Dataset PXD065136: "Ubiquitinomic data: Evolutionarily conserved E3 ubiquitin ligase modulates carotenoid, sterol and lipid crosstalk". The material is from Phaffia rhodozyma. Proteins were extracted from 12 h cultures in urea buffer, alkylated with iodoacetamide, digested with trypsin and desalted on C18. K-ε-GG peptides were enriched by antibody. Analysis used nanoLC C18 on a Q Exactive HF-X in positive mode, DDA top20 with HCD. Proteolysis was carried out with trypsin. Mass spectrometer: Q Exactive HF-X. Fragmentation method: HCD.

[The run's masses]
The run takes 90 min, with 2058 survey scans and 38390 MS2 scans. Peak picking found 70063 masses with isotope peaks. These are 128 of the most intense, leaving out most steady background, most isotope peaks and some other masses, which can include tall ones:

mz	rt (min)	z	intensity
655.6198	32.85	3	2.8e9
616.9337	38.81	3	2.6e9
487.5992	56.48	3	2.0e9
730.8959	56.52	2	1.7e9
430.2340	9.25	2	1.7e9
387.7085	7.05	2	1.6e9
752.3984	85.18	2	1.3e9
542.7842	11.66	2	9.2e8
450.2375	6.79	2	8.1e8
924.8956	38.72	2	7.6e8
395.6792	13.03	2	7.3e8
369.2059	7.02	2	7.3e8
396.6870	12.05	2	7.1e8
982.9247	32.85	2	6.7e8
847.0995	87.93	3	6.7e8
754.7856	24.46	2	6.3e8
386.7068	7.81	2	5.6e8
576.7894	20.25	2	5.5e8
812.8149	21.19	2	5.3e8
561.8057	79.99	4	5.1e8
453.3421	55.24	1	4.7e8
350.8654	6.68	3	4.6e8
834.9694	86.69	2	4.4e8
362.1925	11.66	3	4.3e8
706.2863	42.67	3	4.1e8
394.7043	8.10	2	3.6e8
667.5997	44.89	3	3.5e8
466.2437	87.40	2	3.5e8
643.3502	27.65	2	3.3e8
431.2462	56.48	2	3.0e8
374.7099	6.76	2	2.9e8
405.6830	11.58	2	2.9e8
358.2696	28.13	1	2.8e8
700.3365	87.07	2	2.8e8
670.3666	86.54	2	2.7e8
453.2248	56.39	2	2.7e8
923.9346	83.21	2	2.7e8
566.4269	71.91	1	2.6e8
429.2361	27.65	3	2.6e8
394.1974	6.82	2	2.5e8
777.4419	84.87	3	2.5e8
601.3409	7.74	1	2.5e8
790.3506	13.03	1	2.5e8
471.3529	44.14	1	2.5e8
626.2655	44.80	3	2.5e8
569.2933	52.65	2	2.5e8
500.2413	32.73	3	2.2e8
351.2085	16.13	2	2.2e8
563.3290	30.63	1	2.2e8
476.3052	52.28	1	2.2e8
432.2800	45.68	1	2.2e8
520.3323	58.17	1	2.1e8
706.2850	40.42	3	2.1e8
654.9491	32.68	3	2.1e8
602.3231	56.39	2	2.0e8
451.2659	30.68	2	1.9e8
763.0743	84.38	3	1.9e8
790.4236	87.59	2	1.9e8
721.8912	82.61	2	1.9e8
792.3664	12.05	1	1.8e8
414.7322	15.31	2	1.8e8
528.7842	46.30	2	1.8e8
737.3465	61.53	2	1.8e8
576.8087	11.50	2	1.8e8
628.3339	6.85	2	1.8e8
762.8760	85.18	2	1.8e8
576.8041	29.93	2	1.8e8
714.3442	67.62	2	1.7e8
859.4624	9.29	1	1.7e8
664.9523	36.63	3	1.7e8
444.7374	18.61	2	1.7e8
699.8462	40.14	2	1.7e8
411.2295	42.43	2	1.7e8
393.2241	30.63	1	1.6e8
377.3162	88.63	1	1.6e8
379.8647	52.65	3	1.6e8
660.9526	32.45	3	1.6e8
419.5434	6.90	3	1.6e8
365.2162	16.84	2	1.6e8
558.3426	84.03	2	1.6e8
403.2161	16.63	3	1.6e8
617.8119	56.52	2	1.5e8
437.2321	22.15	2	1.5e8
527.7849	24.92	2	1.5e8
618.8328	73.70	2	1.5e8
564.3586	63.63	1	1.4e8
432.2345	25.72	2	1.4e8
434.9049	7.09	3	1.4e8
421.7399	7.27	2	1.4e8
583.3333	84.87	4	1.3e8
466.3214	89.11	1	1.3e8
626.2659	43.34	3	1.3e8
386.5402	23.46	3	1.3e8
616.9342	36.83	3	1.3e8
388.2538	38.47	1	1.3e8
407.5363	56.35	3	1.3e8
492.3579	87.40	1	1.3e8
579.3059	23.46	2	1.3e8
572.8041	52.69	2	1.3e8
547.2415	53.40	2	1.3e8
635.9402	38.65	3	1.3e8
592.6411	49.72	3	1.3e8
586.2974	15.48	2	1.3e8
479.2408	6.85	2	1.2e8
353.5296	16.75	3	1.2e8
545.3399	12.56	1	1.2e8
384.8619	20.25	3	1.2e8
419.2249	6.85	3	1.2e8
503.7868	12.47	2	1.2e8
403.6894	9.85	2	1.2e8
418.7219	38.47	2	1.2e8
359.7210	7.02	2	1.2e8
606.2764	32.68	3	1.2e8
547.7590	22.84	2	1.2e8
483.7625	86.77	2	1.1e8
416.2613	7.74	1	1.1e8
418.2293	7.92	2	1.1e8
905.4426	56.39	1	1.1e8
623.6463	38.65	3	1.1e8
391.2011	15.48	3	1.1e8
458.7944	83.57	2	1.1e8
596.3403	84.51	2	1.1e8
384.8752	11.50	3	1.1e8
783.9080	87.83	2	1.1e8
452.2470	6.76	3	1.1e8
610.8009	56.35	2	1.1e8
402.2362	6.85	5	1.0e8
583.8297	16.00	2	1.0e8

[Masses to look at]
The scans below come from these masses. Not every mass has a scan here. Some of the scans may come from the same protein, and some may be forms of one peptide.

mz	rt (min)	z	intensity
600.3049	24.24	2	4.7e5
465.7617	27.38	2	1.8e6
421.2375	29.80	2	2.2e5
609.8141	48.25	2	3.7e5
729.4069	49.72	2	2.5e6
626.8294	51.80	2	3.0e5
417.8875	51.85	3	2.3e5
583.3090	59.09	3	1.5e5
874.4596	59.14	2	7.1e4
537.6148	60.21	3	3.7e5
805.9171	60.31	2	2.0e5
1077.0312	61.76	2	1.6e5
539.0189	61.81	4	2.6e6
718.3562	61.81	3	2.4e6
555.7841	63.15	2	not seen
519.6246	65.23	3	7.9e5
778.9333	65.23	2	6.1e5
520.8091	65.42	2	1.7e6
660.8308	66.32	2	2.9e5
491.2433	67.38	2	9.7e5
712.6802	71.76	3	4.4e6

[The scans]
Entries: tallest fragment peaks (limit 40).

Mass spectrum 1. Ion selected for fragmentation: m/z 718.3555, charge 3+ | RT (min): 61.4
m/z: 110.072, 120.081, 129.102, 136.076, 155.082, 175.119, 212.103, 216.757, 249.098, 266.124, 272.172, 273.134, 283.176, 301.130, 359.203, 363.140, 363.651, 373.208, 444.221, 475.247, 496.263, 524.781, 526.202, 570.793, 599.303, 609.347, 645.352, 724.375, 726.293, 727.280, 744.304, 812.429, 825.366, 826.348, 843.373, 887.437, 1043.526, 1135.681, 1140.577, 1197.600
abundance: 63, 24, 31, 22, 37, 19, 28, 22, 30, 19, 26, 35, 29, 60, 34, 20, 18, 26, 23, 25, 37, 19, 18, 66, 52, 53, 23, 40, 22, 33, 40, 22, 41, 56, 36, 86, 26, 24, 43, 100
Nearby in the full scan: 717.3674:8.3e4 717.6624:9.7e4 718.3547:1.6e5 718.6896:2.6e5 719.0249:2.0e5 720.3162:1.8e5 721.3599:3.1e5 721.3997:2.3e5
Suggested sequence: QHNYSNVIGPGVYDIHSPR
ID confidence: 99%
Other candidates: none found
From: 5-methyltetrahydropteroyltriglutamate--homocysteine S-methyltransferase (A0A0F7SQW7, Phaffia rhodozyma)
Ion assignments: {"175.119": "y1", "272.172": "y2", "359.203": "y3", "496.263": "y4", "609.347": "y5", "724.375": "y6", "887.437": "y7", "444.221": "y7^2", "1043.526": "y9", "1140.577": "y10", "570.793": "y10^2", "1197.600": "y11", "599.303": "y11^2", "266.124": "b2", "744.304": "b6", "843.373": "b7", "249.098": "b2-17", "363.140": "b3-17", "526.202": "b4-17", "726.293": "b6-18", "727.280": "b6-17", "363.651": "b6-18^2", "825.366": "b7-18", "826.348": "b7-17", "155.082": "GP internal", "212.103": "GPG internal", "110.072": "imm H", "136.076": "imm Y"}

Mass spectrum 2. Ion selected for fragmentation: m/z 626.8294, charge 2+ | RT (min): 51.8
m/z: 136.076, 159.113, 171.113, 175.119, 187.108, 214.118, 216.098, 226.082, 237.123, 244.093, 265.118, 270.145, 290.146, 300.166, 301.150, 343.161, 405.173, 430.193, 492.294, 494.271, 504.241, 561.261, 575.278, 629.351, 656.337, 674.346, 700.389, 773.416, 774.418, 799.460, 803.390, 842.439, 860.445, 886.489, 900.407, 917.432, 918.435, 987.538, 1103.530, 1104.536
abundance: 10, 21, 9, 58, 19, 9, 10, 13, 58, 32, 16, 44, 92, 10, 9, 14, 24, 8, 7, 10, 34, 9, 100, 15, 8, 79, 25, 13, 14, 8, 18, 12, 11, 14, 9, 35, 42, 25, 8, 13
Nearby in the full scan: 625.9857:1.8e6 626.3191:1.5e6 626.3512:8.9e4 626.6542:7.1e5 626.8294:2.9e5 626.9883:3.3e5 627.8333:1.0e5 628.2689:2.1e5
Suggested sequence: TYTSVAHVFAR isolated at M+1
ID confidence: 99%
Other candidates: none found
From: Fry-like conserved proteins (A0A0F7SK70, Phaffia rhodozyma)
Ion assignments: {"175.119": "y1", "492.294": "y4", "629.351": "y5", "700.389": "y6", "799.460": "y7", "886.489": "y8", "987.538": "y9", "494.271": "y9^2", "265.118": "b2", "237.123": "a2", "136.076": "imm Y"}

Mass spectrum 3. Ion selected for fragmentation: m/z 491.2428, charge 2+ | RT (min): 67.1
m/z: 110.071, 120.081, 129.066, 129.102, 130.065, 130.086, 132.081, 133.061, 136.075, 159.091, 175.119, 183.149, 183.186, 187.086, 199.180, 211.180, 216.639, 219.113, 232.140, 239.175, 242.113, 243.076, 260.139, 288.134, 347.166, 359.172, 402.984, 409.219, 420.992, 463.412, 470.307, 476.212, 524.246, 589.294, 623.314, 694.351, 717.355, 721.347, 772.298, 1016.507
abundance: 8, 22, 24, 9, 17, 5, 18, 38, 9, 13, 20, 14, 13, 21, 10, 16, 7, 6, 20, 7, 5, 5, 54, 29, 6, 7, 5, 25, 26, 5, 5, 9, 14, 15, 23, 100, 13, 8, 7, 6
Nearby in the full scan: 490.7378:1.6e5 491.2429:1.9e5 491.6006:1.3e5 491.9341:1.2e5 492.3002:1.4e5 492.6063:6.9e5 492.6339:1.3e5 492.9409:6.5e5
Suggested sequence: TWAVDSFR
ID confidence: 99%
Other candidates: none found
From: 5-methyltetrahydropteroyltriglutamate--homocysteine S-methyltransferase (A0A0F7SQW7, Phaffia rhodozyma)
Ion assignments: {"175.119": "y1", "409.219": "y3", "524.246": "y4", "623.314": "y5", "694.351": "y6", "288.134": "b2", "359.172": "b3", "260.139": "a2", "120.081": "imm F", "159.091": "imm W"}

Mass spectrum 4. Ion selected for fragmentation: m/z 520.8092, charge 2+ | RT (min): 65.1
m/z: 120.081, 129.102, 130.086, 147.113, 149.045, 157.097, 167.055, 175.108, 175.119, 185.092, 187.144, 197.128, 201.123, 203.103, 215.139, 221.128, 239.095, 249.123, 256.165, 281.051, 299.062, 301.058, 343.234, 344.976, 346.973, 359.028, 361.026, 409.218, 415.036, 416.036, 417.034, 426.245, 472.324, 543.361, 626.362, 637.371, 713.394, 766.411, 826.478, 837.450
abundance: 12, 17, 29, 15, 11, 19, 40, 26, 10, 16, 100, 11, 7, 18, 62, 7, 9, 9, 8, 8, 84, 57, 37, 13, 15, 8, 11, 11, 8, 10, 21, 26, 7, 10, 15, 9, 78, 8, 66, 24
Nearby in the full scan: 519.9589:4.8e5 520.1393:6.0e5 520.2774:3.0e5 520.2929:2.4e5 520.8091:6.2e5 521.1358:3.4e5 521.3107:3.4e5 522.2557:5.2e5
Suggested sequence: TLISSLPGPR
ID confidence: 99%
Other candidates: none found
From: RNA ligase/cyclic nucleotide phosphodiesterase (A0A0F7SSJ1, Phaffia rhodozyma)
Ion assignments: {"175.119": "y1", "426.245": "y4", "626.362": "y6", "713.394": "y7", "826.478": "y8", "215.139": "b2", "409.218": "y4-17", "197.128": "b2-18", "187.144": "a2"}
Probable second peptide in the scan: TTAEFFPVK (2+, m/z 520.28): y1 147.113, b2 203.103, y3 343.234, y5 637.371, y6 766.411, y7 837.450

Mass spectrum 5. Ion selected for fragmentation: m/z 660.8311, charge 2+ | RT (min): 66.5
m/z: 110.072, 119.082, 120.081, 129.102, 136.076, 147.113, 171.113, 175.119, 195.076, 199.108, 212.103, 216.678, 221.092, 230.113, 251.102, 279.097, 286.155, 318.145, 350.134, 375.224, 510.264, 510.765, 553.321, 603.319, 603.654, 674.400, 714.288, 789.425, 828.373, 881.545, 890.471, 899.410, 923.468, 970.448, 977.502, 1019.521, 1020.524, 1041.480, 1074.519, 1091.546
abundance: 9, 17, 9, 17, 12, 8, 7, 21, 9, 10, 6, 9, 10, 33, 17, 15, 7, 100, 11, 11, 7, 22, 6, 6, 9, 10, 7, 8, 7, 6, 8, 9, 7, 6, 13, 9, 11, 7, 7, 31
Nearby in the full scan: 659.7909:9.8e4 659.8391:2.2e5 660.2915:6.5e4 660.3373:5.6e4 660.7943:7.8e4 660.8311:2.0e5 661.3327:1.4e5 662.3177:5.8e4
Suggested sequence: TQNSTDWSIIR
ID confidence: 99%
Other candidates: none found
From: Iron-sulfur clusters transporter ATM1, mitochondrial (A0A0F7SI41, Phaffia rhodozyma)
Ion assignments: {"175.119": "y1", "674.400": "y5", "789.425": "y6", "890.471": "y7", "977.502": "y8", "1091.546": "y9", "230.113": "b2", "1074.519": "y9-17", "212.103": "b2-18"}

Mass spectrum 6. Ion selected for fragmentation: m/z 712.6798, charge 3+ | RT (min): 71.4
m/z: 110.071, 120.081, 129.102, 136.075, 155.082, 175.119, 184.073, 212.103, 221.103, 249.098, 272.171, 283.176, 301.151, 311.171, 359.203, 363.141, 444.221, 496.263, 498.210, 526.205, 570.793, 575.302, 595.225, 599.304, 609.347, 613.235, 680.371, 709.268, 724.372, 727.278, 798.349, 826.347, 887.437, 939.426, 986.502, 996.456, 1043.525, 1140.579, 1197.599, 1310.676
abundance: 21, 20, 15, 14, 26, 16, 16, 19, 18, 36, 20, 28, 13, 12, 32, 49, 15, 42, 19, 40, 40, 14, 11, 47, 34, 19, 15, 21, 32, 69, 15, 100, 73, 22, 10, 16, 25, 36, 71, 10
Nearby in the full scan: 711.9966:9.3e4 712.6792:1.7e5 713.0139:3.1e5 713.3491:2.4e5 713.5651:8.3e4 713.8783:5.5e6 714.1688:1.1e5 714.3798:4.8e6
Compared with scan 1, this peptide measures about 17.03 Da lighter. The peaks in common include scan 1's y6, y7, y7^2, y9, y10, y10^2, y11 and y11^2. Moved by the same mass: scan 1's b2 to 249.098, b6 to 727.278, b7 to 826.347.
Suggested sequence: (-17.03)-QHNYSNVIGPGVYDIHSPR
ID confidence: 99%
Other candidates: none found
From: 5-methyltetrahydropteroyltriglutamate--homocysteine S-methyltransferase (A0A0F7SQW7, Phaffia rhodozyma)
Ion assignments: {"175.119": "y1", "272.171": "y2", "359.203": "y3", "496.263": "y4", "609.347": "y5", "724.372": "y6", "887.437": "y7", "444.221": "y7^2", "986.502": "y8", "1043.525": "y9", "1140.579": "y10", "570.793": "y10^2", "1197.599": "y11", "599.304": "y11^2", "1310.676": "y12", "249.098": "b2", "363.141": "b3", "526.205": "b4", "613.235": "b5", "727.278": "b6", "826.347": "b7", "939.426": "b8", "996.456": "b9", "595.225": "b5-18", "709.268": "b6-18", "221.103": "a2", "498.210": "a4", "798.349": "a7", "155.082": "GP internal", "212.103": "GPG internal", "301.151": "SNV internal", "311.171": "GPGV internal", "110.071": "imm H", "136.075": "imm Y"}

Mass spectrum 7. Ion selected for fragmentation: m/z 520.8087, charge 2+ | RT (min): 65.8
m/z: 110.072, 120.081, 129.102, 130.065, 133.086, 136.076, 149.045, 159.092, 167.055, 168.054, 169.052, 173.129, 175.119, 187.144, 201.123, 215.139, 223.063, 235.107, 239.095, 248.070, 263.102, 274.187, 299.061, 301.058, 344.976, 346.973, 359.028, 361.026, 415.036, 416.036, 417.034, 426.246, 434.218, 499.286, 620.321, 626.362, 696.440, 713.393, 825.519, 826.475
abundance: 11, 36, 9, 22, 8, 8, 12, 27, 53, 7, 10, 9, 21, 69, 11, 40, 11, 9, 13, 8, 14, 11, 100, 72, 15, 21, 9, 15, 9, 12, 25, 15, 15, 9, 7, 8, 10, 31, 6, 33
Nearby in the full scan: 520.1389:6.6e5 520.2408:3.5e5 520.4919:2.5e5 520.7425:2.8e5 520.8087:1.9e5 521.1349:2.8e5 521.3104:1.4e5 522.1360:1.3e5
The same precursor as scan 4. Recurring here: that scan's b2, y1, y4, y6, y7 and y8.
Suggested sequence: TLISSLPGPR
ID confidence: 99%
Other candidates: none found
From: RNA ligase/cyclic nucleotide phosphodiesterase (A0A0F7SSJ1, Phaffia rhodozyma)
Ion assignments: {"175.119": "y1", "426.246": "y4", "626.362": "y6", "713.393": "y7", "826.475": "y8", "215.139": "b2", "187.144": "a2"}

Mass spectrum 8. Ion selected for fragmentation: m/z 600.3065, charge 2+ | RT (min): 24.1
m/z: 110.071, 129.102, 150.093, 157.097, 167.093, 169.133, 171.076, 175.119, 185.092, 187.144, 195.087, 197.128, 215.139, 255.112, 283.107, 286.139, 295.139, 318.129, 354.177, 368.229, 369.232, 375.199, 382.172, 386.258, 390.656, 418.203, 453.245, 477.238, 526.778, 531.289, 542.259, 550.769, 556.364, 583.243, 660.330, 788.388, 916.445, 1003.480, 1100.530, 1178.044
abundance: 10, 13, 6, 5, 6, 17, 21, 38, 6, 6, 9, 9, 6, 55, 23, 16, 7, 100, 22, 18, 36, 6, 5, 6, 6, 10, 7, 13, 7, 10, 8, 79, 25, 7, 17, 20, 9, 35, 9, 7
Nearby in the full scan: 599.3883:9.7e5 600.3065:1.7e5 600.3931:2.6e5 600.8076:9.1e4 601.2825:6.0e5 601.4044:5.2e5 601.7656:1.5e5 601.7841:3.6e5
Suggested sequence: VPSQQEIQDR
ID confidence: 99%
Other candidates: none found
From: 5-methyltetrahydropteroyltriglutamate--homocysteine S-methyltransferase (A0A0F7SQW7, Phaffia rhodozyma)
Ion assignments: {"175.119": "y1", "418.203": "y3", "531.289": "y4", "660.330": "y5", "788.388": "y6", "916.445": "y7", "1003.480": "y8", "1100.530": "y9", "550.769": "y9^2", "197.128": "b2", "542.259": "y9-17^2", "169.133": "a2"}

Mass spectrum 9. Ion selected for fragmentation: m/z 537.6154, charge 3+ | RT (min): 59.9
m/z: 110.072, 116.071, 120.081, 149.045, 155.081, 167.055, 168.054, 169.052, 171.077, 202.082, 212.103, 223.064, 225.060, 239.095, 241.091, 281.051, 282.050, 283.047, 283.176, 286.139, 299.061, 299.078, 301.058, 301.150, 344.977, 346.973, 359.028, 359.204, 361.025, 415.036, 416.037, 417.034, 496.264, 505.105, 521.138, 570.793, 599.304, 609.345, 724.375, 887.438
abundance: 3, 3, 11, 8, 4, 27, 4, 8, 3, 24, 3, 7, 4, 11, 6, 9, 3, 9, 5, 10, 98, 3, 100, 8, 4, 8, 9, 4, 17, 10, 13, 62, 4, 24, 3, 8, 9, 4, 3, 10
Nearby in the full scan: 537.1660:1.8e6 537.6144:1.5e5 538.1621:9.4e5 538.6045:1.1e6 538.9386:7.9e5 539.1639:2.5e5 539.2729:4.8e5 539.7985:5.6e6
Relative to scan 1, this peptide measures about 542.22 Da lighter. The peaks in common include that scan's y3, y4, y5, y6, y7, y10^2 and y11^2. Shifted by that mass: that scan's b6 to 202.082 (b2 here), b7 to 301.150 (b3 here).
Suggested sequence: SNVIGPGVYDIHSPR
ID confidence: 90%
Other candidates: none found
From: 5-methyltetrahydropteroyltriglutamate--homocysteine S-methyltransferase (A0A0F7SQW7, Phaffia rhodozyma)
Ion assignments: {"359.204": "y3", "496.264": "y4", "609.345": "y5", "724.375": "y6", "887.438": "y7", "570.793": "y10^2", "599.304": "y11^2", "202.082": "b2", "301.150": "b3", "110.072": "imm H"}

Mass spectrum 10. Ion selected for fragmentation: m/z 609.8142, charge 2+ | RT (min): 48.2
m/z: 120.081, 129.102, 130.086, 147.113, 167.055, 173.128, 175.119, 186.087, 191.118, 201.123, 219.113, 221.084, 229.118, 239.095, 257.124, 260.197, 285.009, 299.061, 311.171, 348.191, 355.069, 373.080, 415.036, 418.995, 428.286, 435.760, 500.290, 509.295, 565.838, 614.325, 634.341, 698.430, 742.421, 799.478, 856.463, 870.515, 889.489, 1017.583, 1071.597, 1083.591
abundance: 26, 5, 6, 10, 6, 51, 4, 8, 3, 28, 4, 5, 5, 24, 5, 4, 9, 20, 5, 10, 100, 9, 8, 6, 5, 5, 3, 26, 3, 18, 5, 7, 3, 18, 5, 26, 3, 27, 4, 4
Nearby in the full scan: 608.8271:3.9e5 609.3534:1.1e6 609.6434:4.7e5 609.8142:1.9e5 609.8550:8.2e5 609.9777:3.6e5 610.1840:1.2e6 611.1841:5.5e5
Suggested sequence: LDADAVSIEASK
ID confidence: 90%
Other candidates: none found
From: 5-methyltetrahydropteroyltriglutamate--homocysteine S-methyltransferase (A0A0F7SQW7, Phaffia rhodozyma)
Ion assignments: {"147.113": "y1", "634.341": "y6", "229.118": "b2", "129.102": "y1-18", "130.086": "y1-17", "201.123": "a2"}

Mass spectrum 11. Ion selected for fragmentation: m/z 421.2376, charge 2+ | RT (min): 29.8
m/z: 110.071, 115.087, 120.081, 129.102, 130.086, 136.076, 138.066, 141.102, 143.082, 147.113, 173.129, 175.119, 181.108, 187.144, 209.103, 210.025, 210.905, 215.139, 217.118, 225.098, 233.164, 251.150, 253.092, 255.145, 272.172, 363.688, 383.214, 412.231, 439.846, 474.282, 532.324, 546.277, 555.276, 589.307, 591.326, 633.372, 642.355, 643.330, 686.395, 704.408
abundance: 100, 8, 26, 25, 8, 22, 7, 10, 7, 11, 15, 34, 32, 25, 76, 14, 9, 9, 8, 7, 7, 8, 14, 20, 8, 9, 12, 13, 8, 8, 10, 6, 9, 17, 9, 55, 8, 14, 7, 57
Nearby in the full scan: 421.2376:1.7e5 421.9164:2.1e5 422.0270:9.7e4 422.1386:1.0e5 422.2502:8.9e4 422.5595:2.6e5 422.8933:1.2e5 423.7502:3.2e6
Suggested sequence: HATLFPR
ID confidence: 99%
Other candidates: none found
From: Probable aspartate--tRNA ligase, cytoplasmic (A0A0F7SQ69, Phaffia rhodozyma)
Ion assignments: {"175.119": "y1", "272.172": "y2", "532.324": "y4", "633.372": "y5", "704.408": "y6", "209.103": "b2", "255.145": "y2-17", "686.395": "y6-18", "181.108": "a2", "412.231": "prec-18^2", "187.144": "TL-28 internal", "215.139": "TL internal", "110.071": "imm H", "120.081": "imm F"}

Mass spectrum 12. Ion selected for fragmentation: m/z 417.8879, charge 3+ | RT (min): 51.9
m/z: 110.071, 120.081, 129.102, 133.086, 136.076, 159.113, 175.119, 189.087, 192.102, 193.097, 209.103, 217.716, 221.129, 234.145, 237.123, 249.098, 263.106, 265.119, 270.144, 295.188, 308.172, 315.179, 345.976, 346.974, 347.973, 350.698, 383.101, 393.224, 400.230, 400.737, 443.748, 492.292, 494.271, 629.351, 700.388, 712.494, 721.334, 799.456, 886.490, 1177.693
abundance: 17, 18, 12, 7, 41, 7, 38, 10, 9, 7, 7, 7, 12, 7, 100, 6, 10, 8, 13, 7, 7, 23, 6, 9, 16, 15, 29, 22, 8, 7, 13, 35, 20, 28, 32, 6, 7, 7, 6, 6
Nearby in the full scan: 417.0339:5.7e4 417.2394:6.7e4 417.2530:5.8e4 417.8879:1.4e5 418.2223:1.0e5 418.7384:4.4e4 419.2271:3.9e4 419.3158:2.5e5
Suggested sequence: TYTSVAHVFAR
ID confidence: 99%
Other candidates: none found
From: Fry-like conserved proteins (A0A0F7SK70, Phaffia rhodozyma)
Ion assignments: {"175.119": "y1", "393.224": "y3", "492.292": "y4", "629.351": "y5", "315.179": "y5^2", "700.388": "y6", "350.698": "y6^2", "799.456": "y7", "400.230": "y7^2", "886.490": "y8", "443.748": "y8^2", "494.271": "y9^2", "265.119": "b2", "237.123": "a2", "189.087": "TS internal", "209.103": "AH internal", "308.172": "VAH internal", "110.071": "imm H", "120.081": "imm F", "136.076": "imm Y"}

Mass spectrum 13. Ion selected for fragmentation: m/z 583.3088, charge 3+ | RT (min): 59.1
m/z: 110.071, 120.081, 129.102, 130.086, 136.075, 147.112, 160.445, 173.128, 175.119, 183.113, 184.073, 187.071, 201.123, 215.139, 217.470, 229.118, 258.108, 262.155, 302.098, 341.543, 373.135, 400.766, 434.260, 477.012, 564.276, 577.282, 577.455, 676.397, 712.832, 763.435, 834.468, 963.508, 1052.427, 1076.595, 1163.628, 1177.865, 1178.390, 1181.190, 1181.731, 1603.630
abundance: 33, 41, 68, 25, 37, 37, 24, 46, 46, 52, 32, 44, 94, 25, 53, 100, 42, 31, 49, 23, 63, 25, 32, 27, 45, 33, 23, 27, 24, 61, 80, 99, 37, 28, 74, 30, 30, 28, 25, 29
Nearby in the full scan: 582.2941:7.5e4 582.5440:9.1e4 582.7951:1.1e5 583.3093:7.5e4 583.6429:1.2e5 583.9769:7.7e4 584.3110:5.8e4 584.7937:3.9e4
Against scan 10, this peptide measures about 529.29 Da heavier. The peaks in common include that scan's b2 and y1. Moved by the same mass: scan 10's y6 to 1163.628 (y10 here).
Suggested sequence: LDADAVSIEASK(+114.04)SSLK
ID confidence: 99%
Other candidates: none found
From: 5-methyltetrahydropteroyltriglutamate--homocysteine S-methyltransferase (A0A0F7SQW7, Phaffia rhodozyma)
Ion assignments: {"147.112": "y1", "434.260": "y4", "676.397": "y5", "763.435": "y6", "834.468": "y7", "963.508": "y8", "1076.595": "y9", "1163.628": "y10", "229.118": "b2", "129.102": "y1-18", "130.086": "y1-17", "201.123": "a2", "258.108": "ADA internal", "302.098": "DAD internal", "373.135": "DADA internal"}

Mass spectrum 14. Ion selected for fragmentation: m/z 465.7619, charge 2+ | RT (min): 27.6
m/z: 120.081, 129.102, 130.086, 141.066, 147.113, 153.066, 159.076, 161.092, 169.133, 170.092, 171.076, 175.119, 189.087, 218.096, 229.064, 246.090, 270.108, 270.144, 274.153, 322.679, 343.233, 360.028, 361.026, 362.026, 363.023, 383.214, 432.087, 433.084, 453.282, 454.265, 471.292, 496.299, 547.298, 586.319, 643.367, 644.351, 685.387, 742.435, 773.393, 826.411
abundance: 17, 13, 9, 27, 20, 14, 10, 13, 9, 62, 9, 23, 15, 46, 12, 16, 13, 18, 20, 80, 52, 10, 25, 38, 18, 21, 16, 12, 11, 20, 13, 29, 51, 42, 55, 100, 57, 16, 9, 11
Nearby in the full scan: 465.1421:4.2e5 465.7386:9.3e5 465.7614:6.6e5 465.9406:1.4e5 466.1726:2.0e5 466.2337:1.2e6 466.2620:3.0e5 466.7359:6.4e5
Suggested sequence: TSVFIAHR
ID confidence: 99%
Other candidates: none found
From: Iron-sulfur clusters transporter ATM1, mitochondrial (A0A0F7SI41, Phaffia rhodozyma)
Ion assignments: {"175.119": "y1", "383.214": "y3", "496.299": "y4", "643.367": "y5", "742.435": "y6", "189.087": "b2", "171.076": "b2-18", "270.144": "b3-18", "161.092": "a2", "120.081": "imm F"}

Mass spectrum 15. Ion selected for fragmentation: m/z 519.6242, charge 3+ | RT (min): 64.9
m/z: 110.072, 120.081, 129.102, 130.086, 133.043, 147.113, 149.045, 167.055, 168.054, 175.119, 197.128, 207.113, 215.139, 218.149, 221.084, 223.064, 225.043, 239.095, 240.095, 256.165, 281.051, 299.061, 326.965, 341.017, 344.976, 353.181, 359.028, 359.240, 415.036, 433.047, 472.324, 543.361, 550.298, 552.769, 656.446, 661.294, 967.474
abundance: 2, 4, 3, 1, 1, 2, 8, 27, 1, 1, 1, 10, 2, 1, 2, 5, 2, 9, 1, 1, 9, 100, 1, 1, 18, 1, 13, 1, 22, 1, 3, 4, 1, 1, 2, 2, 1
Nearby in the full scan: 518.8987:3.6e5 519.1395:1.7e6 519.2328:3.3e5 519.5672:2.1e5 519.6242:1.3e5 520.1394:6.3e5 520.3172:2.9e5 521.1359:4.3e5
Suggested sequence: EIQC(+57.02)K(+114.04)QLALALR
ID confidence: 90%
Other candidates: none found
From: 5-methyltetrahydropteroyltriglutamate--homocysteine S-methyltransferase (A0A0F7SQW7, Phaffia rhodozyma)
Ion assignments: {"175.119": "y1", "359.240": "y3", "472.324": "y4", "543.361": "y5", "656.446": "y6", "353.181": "b3-18", "215.139": "a2", "133.043": "imm C(cam)"}

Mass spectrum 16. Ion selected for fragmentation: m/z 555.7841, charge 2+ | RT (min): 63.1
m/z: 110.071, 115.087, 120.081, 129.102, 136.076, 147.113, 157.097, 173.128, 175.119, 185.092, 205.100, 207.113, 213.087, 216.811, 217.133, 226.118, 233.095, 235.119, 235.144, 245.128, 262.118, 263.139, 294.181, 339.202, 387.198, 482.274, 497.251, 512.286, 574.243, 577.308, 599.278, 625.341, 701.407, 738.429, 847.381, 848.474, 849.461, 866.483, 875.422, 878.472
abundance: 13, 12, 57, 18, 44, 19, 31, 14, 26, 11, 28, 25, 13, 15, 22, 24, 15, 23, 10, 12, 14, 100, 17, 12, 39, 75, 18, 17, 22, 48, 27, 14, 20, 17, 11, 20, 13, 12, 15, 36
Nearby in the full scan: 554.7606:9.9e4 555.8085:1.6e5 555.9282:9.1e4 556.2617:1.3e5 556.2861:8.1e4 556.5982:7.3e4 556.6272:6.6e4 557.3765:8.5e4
Suggested sequence: TMSTIPSFAR
ID confidence: 55%
Other candidates: none found
From: Zinc-binding oxidoreductase (A0A0F7SWC1, Phaffia rhodozyma), if the peptide is right
Ion assignments: {"175.119": "y1", "577.308": "y5", "878.472": "y8", "233.095": "b2", "205.100": "a2", "120.081": "imm F"}

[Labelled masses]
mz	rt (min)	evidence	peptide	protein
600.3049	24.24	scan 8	VPSQQEIQDR	5-methyltetrahydropteroyltriglutamate--homocysteine S-methyltransferase (A0A0F7SQW7)
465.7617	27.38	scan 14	TSVFIAHR	Iron-sulfur clusters transporter ATM1, mitochondrial (A0A0F7SI41)
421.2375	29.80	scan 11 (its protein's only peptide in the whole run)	HATLFPR	Probable aspartate--tRNA ligase, cytoplasmic (A0A0F7SQ69) (rests on one peptide)
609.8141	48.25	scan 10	LDADAVSIEASK	5-methyltetrahydropteroyltriglutamate--homocysteine S-methyltransferase (A0A0F7SQW7)
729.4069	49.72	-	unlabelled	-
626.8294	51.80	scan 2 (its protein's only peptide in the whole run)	TYTSVAHVFAR isolated at M+1	Fry-like conserved proteins (A0A0F7SK70) (rests on one peptide)
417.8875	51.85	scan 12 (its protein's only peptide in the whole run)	TYTSVAHVFAR	Fry-like conserved proteins (A0A0F7SK70) (rests on one peptide)
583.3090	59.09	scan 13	LDADAVSIEASK(+114.04)SSLK	5-methyltetrahydropteroyltriglutamate--homocysteine S-methyltransferase (A0A0F7SQW7)
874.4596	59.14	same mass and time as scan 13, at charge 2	LDADAVSIEASK(+114.04)SSLK	5-methyltetrahydropteroyltriglutamate--homocysteine S-methyltransferase (A0A0F7SQW7)
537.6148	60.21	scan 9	SNVIGPGVYDIHSPR	5-methyltetrahydropteroyltriglutamate--homocysteine S-methyltransferase (A0A0F7SQW7)
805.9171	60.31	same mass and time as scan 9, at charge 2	SNVIGPGVYDIHSPR	5-methyltetrahydropteroyltriglutamate--homocysteine S-methyltransferase (A0A0F7SQW7)
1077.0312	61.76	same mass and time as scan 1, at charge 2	QHNYSNVIGPGVYDIHSPR	5-methyltetrahydropteroyltriglutamate--homocysteine S-methyltransferase (A0A0F7SQW7)
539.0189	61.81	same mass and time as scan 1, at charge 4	QHNYSNVIGPGVYDIHSPR	5-methyltetrahydropteroyltriglutamate--homocysteine S-methyltransferase (A0A0F7SQW7)
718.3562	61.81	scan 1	QHNYSNVIGPGVYDIHSPR	5-methyltetrahydropteroyltriglutamate--homocysteine S-methyltransferase (A0A0F7SQW7)
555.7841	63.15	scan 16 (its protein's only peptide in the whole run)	TMSTIPSFAR (uncertain)	Zinc-binding oxidoreductase (A0A0F7SWC1), if the peptide is right (rests on one peptide)
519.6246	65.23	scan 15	EIQC(+57.02)K(+114.04)QLALALR	5-methyltetrahydropteroyltriglutamate--homocysteine S-methyltransferase (A0A0F7SQW7)
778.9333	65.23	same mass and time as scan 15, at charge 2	EIQC(+57.02)K(+114.04)QLALALR	5-methyltetrahydropteroyltriglutamate--homocysteine S-methyltransferase (A0A0F7SQW7)
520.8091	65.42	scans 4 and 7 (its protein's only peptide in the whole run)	TLISSLPGPR	RNA ligase/cyclic nucleotide phosphodiesterase (A0A0F7SSJ1) (rests on one peptide)
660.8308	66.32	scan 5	TQNSTDWSIIR	Iron-sulfur clusters transporter ATM1, mitochondrial (A0A0F7SI41)
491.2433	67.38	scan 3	TWAVDSFR	5-methyltetrahydropteroyltriglutamate--homocysteine S-methyltransferase (A0A0F7SQW7)
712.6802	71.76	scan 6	(-17.03)-QHNYSNVIGPGVYDIHSPR	5-methyltetrahydropteroyltriglutamate--homocysteine S-methyltransferase (A0A0F7SQW7)

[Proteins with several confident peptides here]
- Scans 1, 3, 6, 8, 9, 10, 13 and 15: 7 peptides of 5-methyltetrahydropteroyltriglutamate--homocysteine S-methyltransferase (A0A0F7SQW7, Phaffia rhodozyma). These scans cover residues 585-596, 633-640, 671-686 and 693-721 of its 772 residues.
- Scans 5 and 14: 2 peptides of Iron-sulfur clusters transporter ATM1, mitochondrial (A0A0F7SI41, Phaffia rhodozyma). These scans cover residues 89-99 and 629-636 of its 692 residues.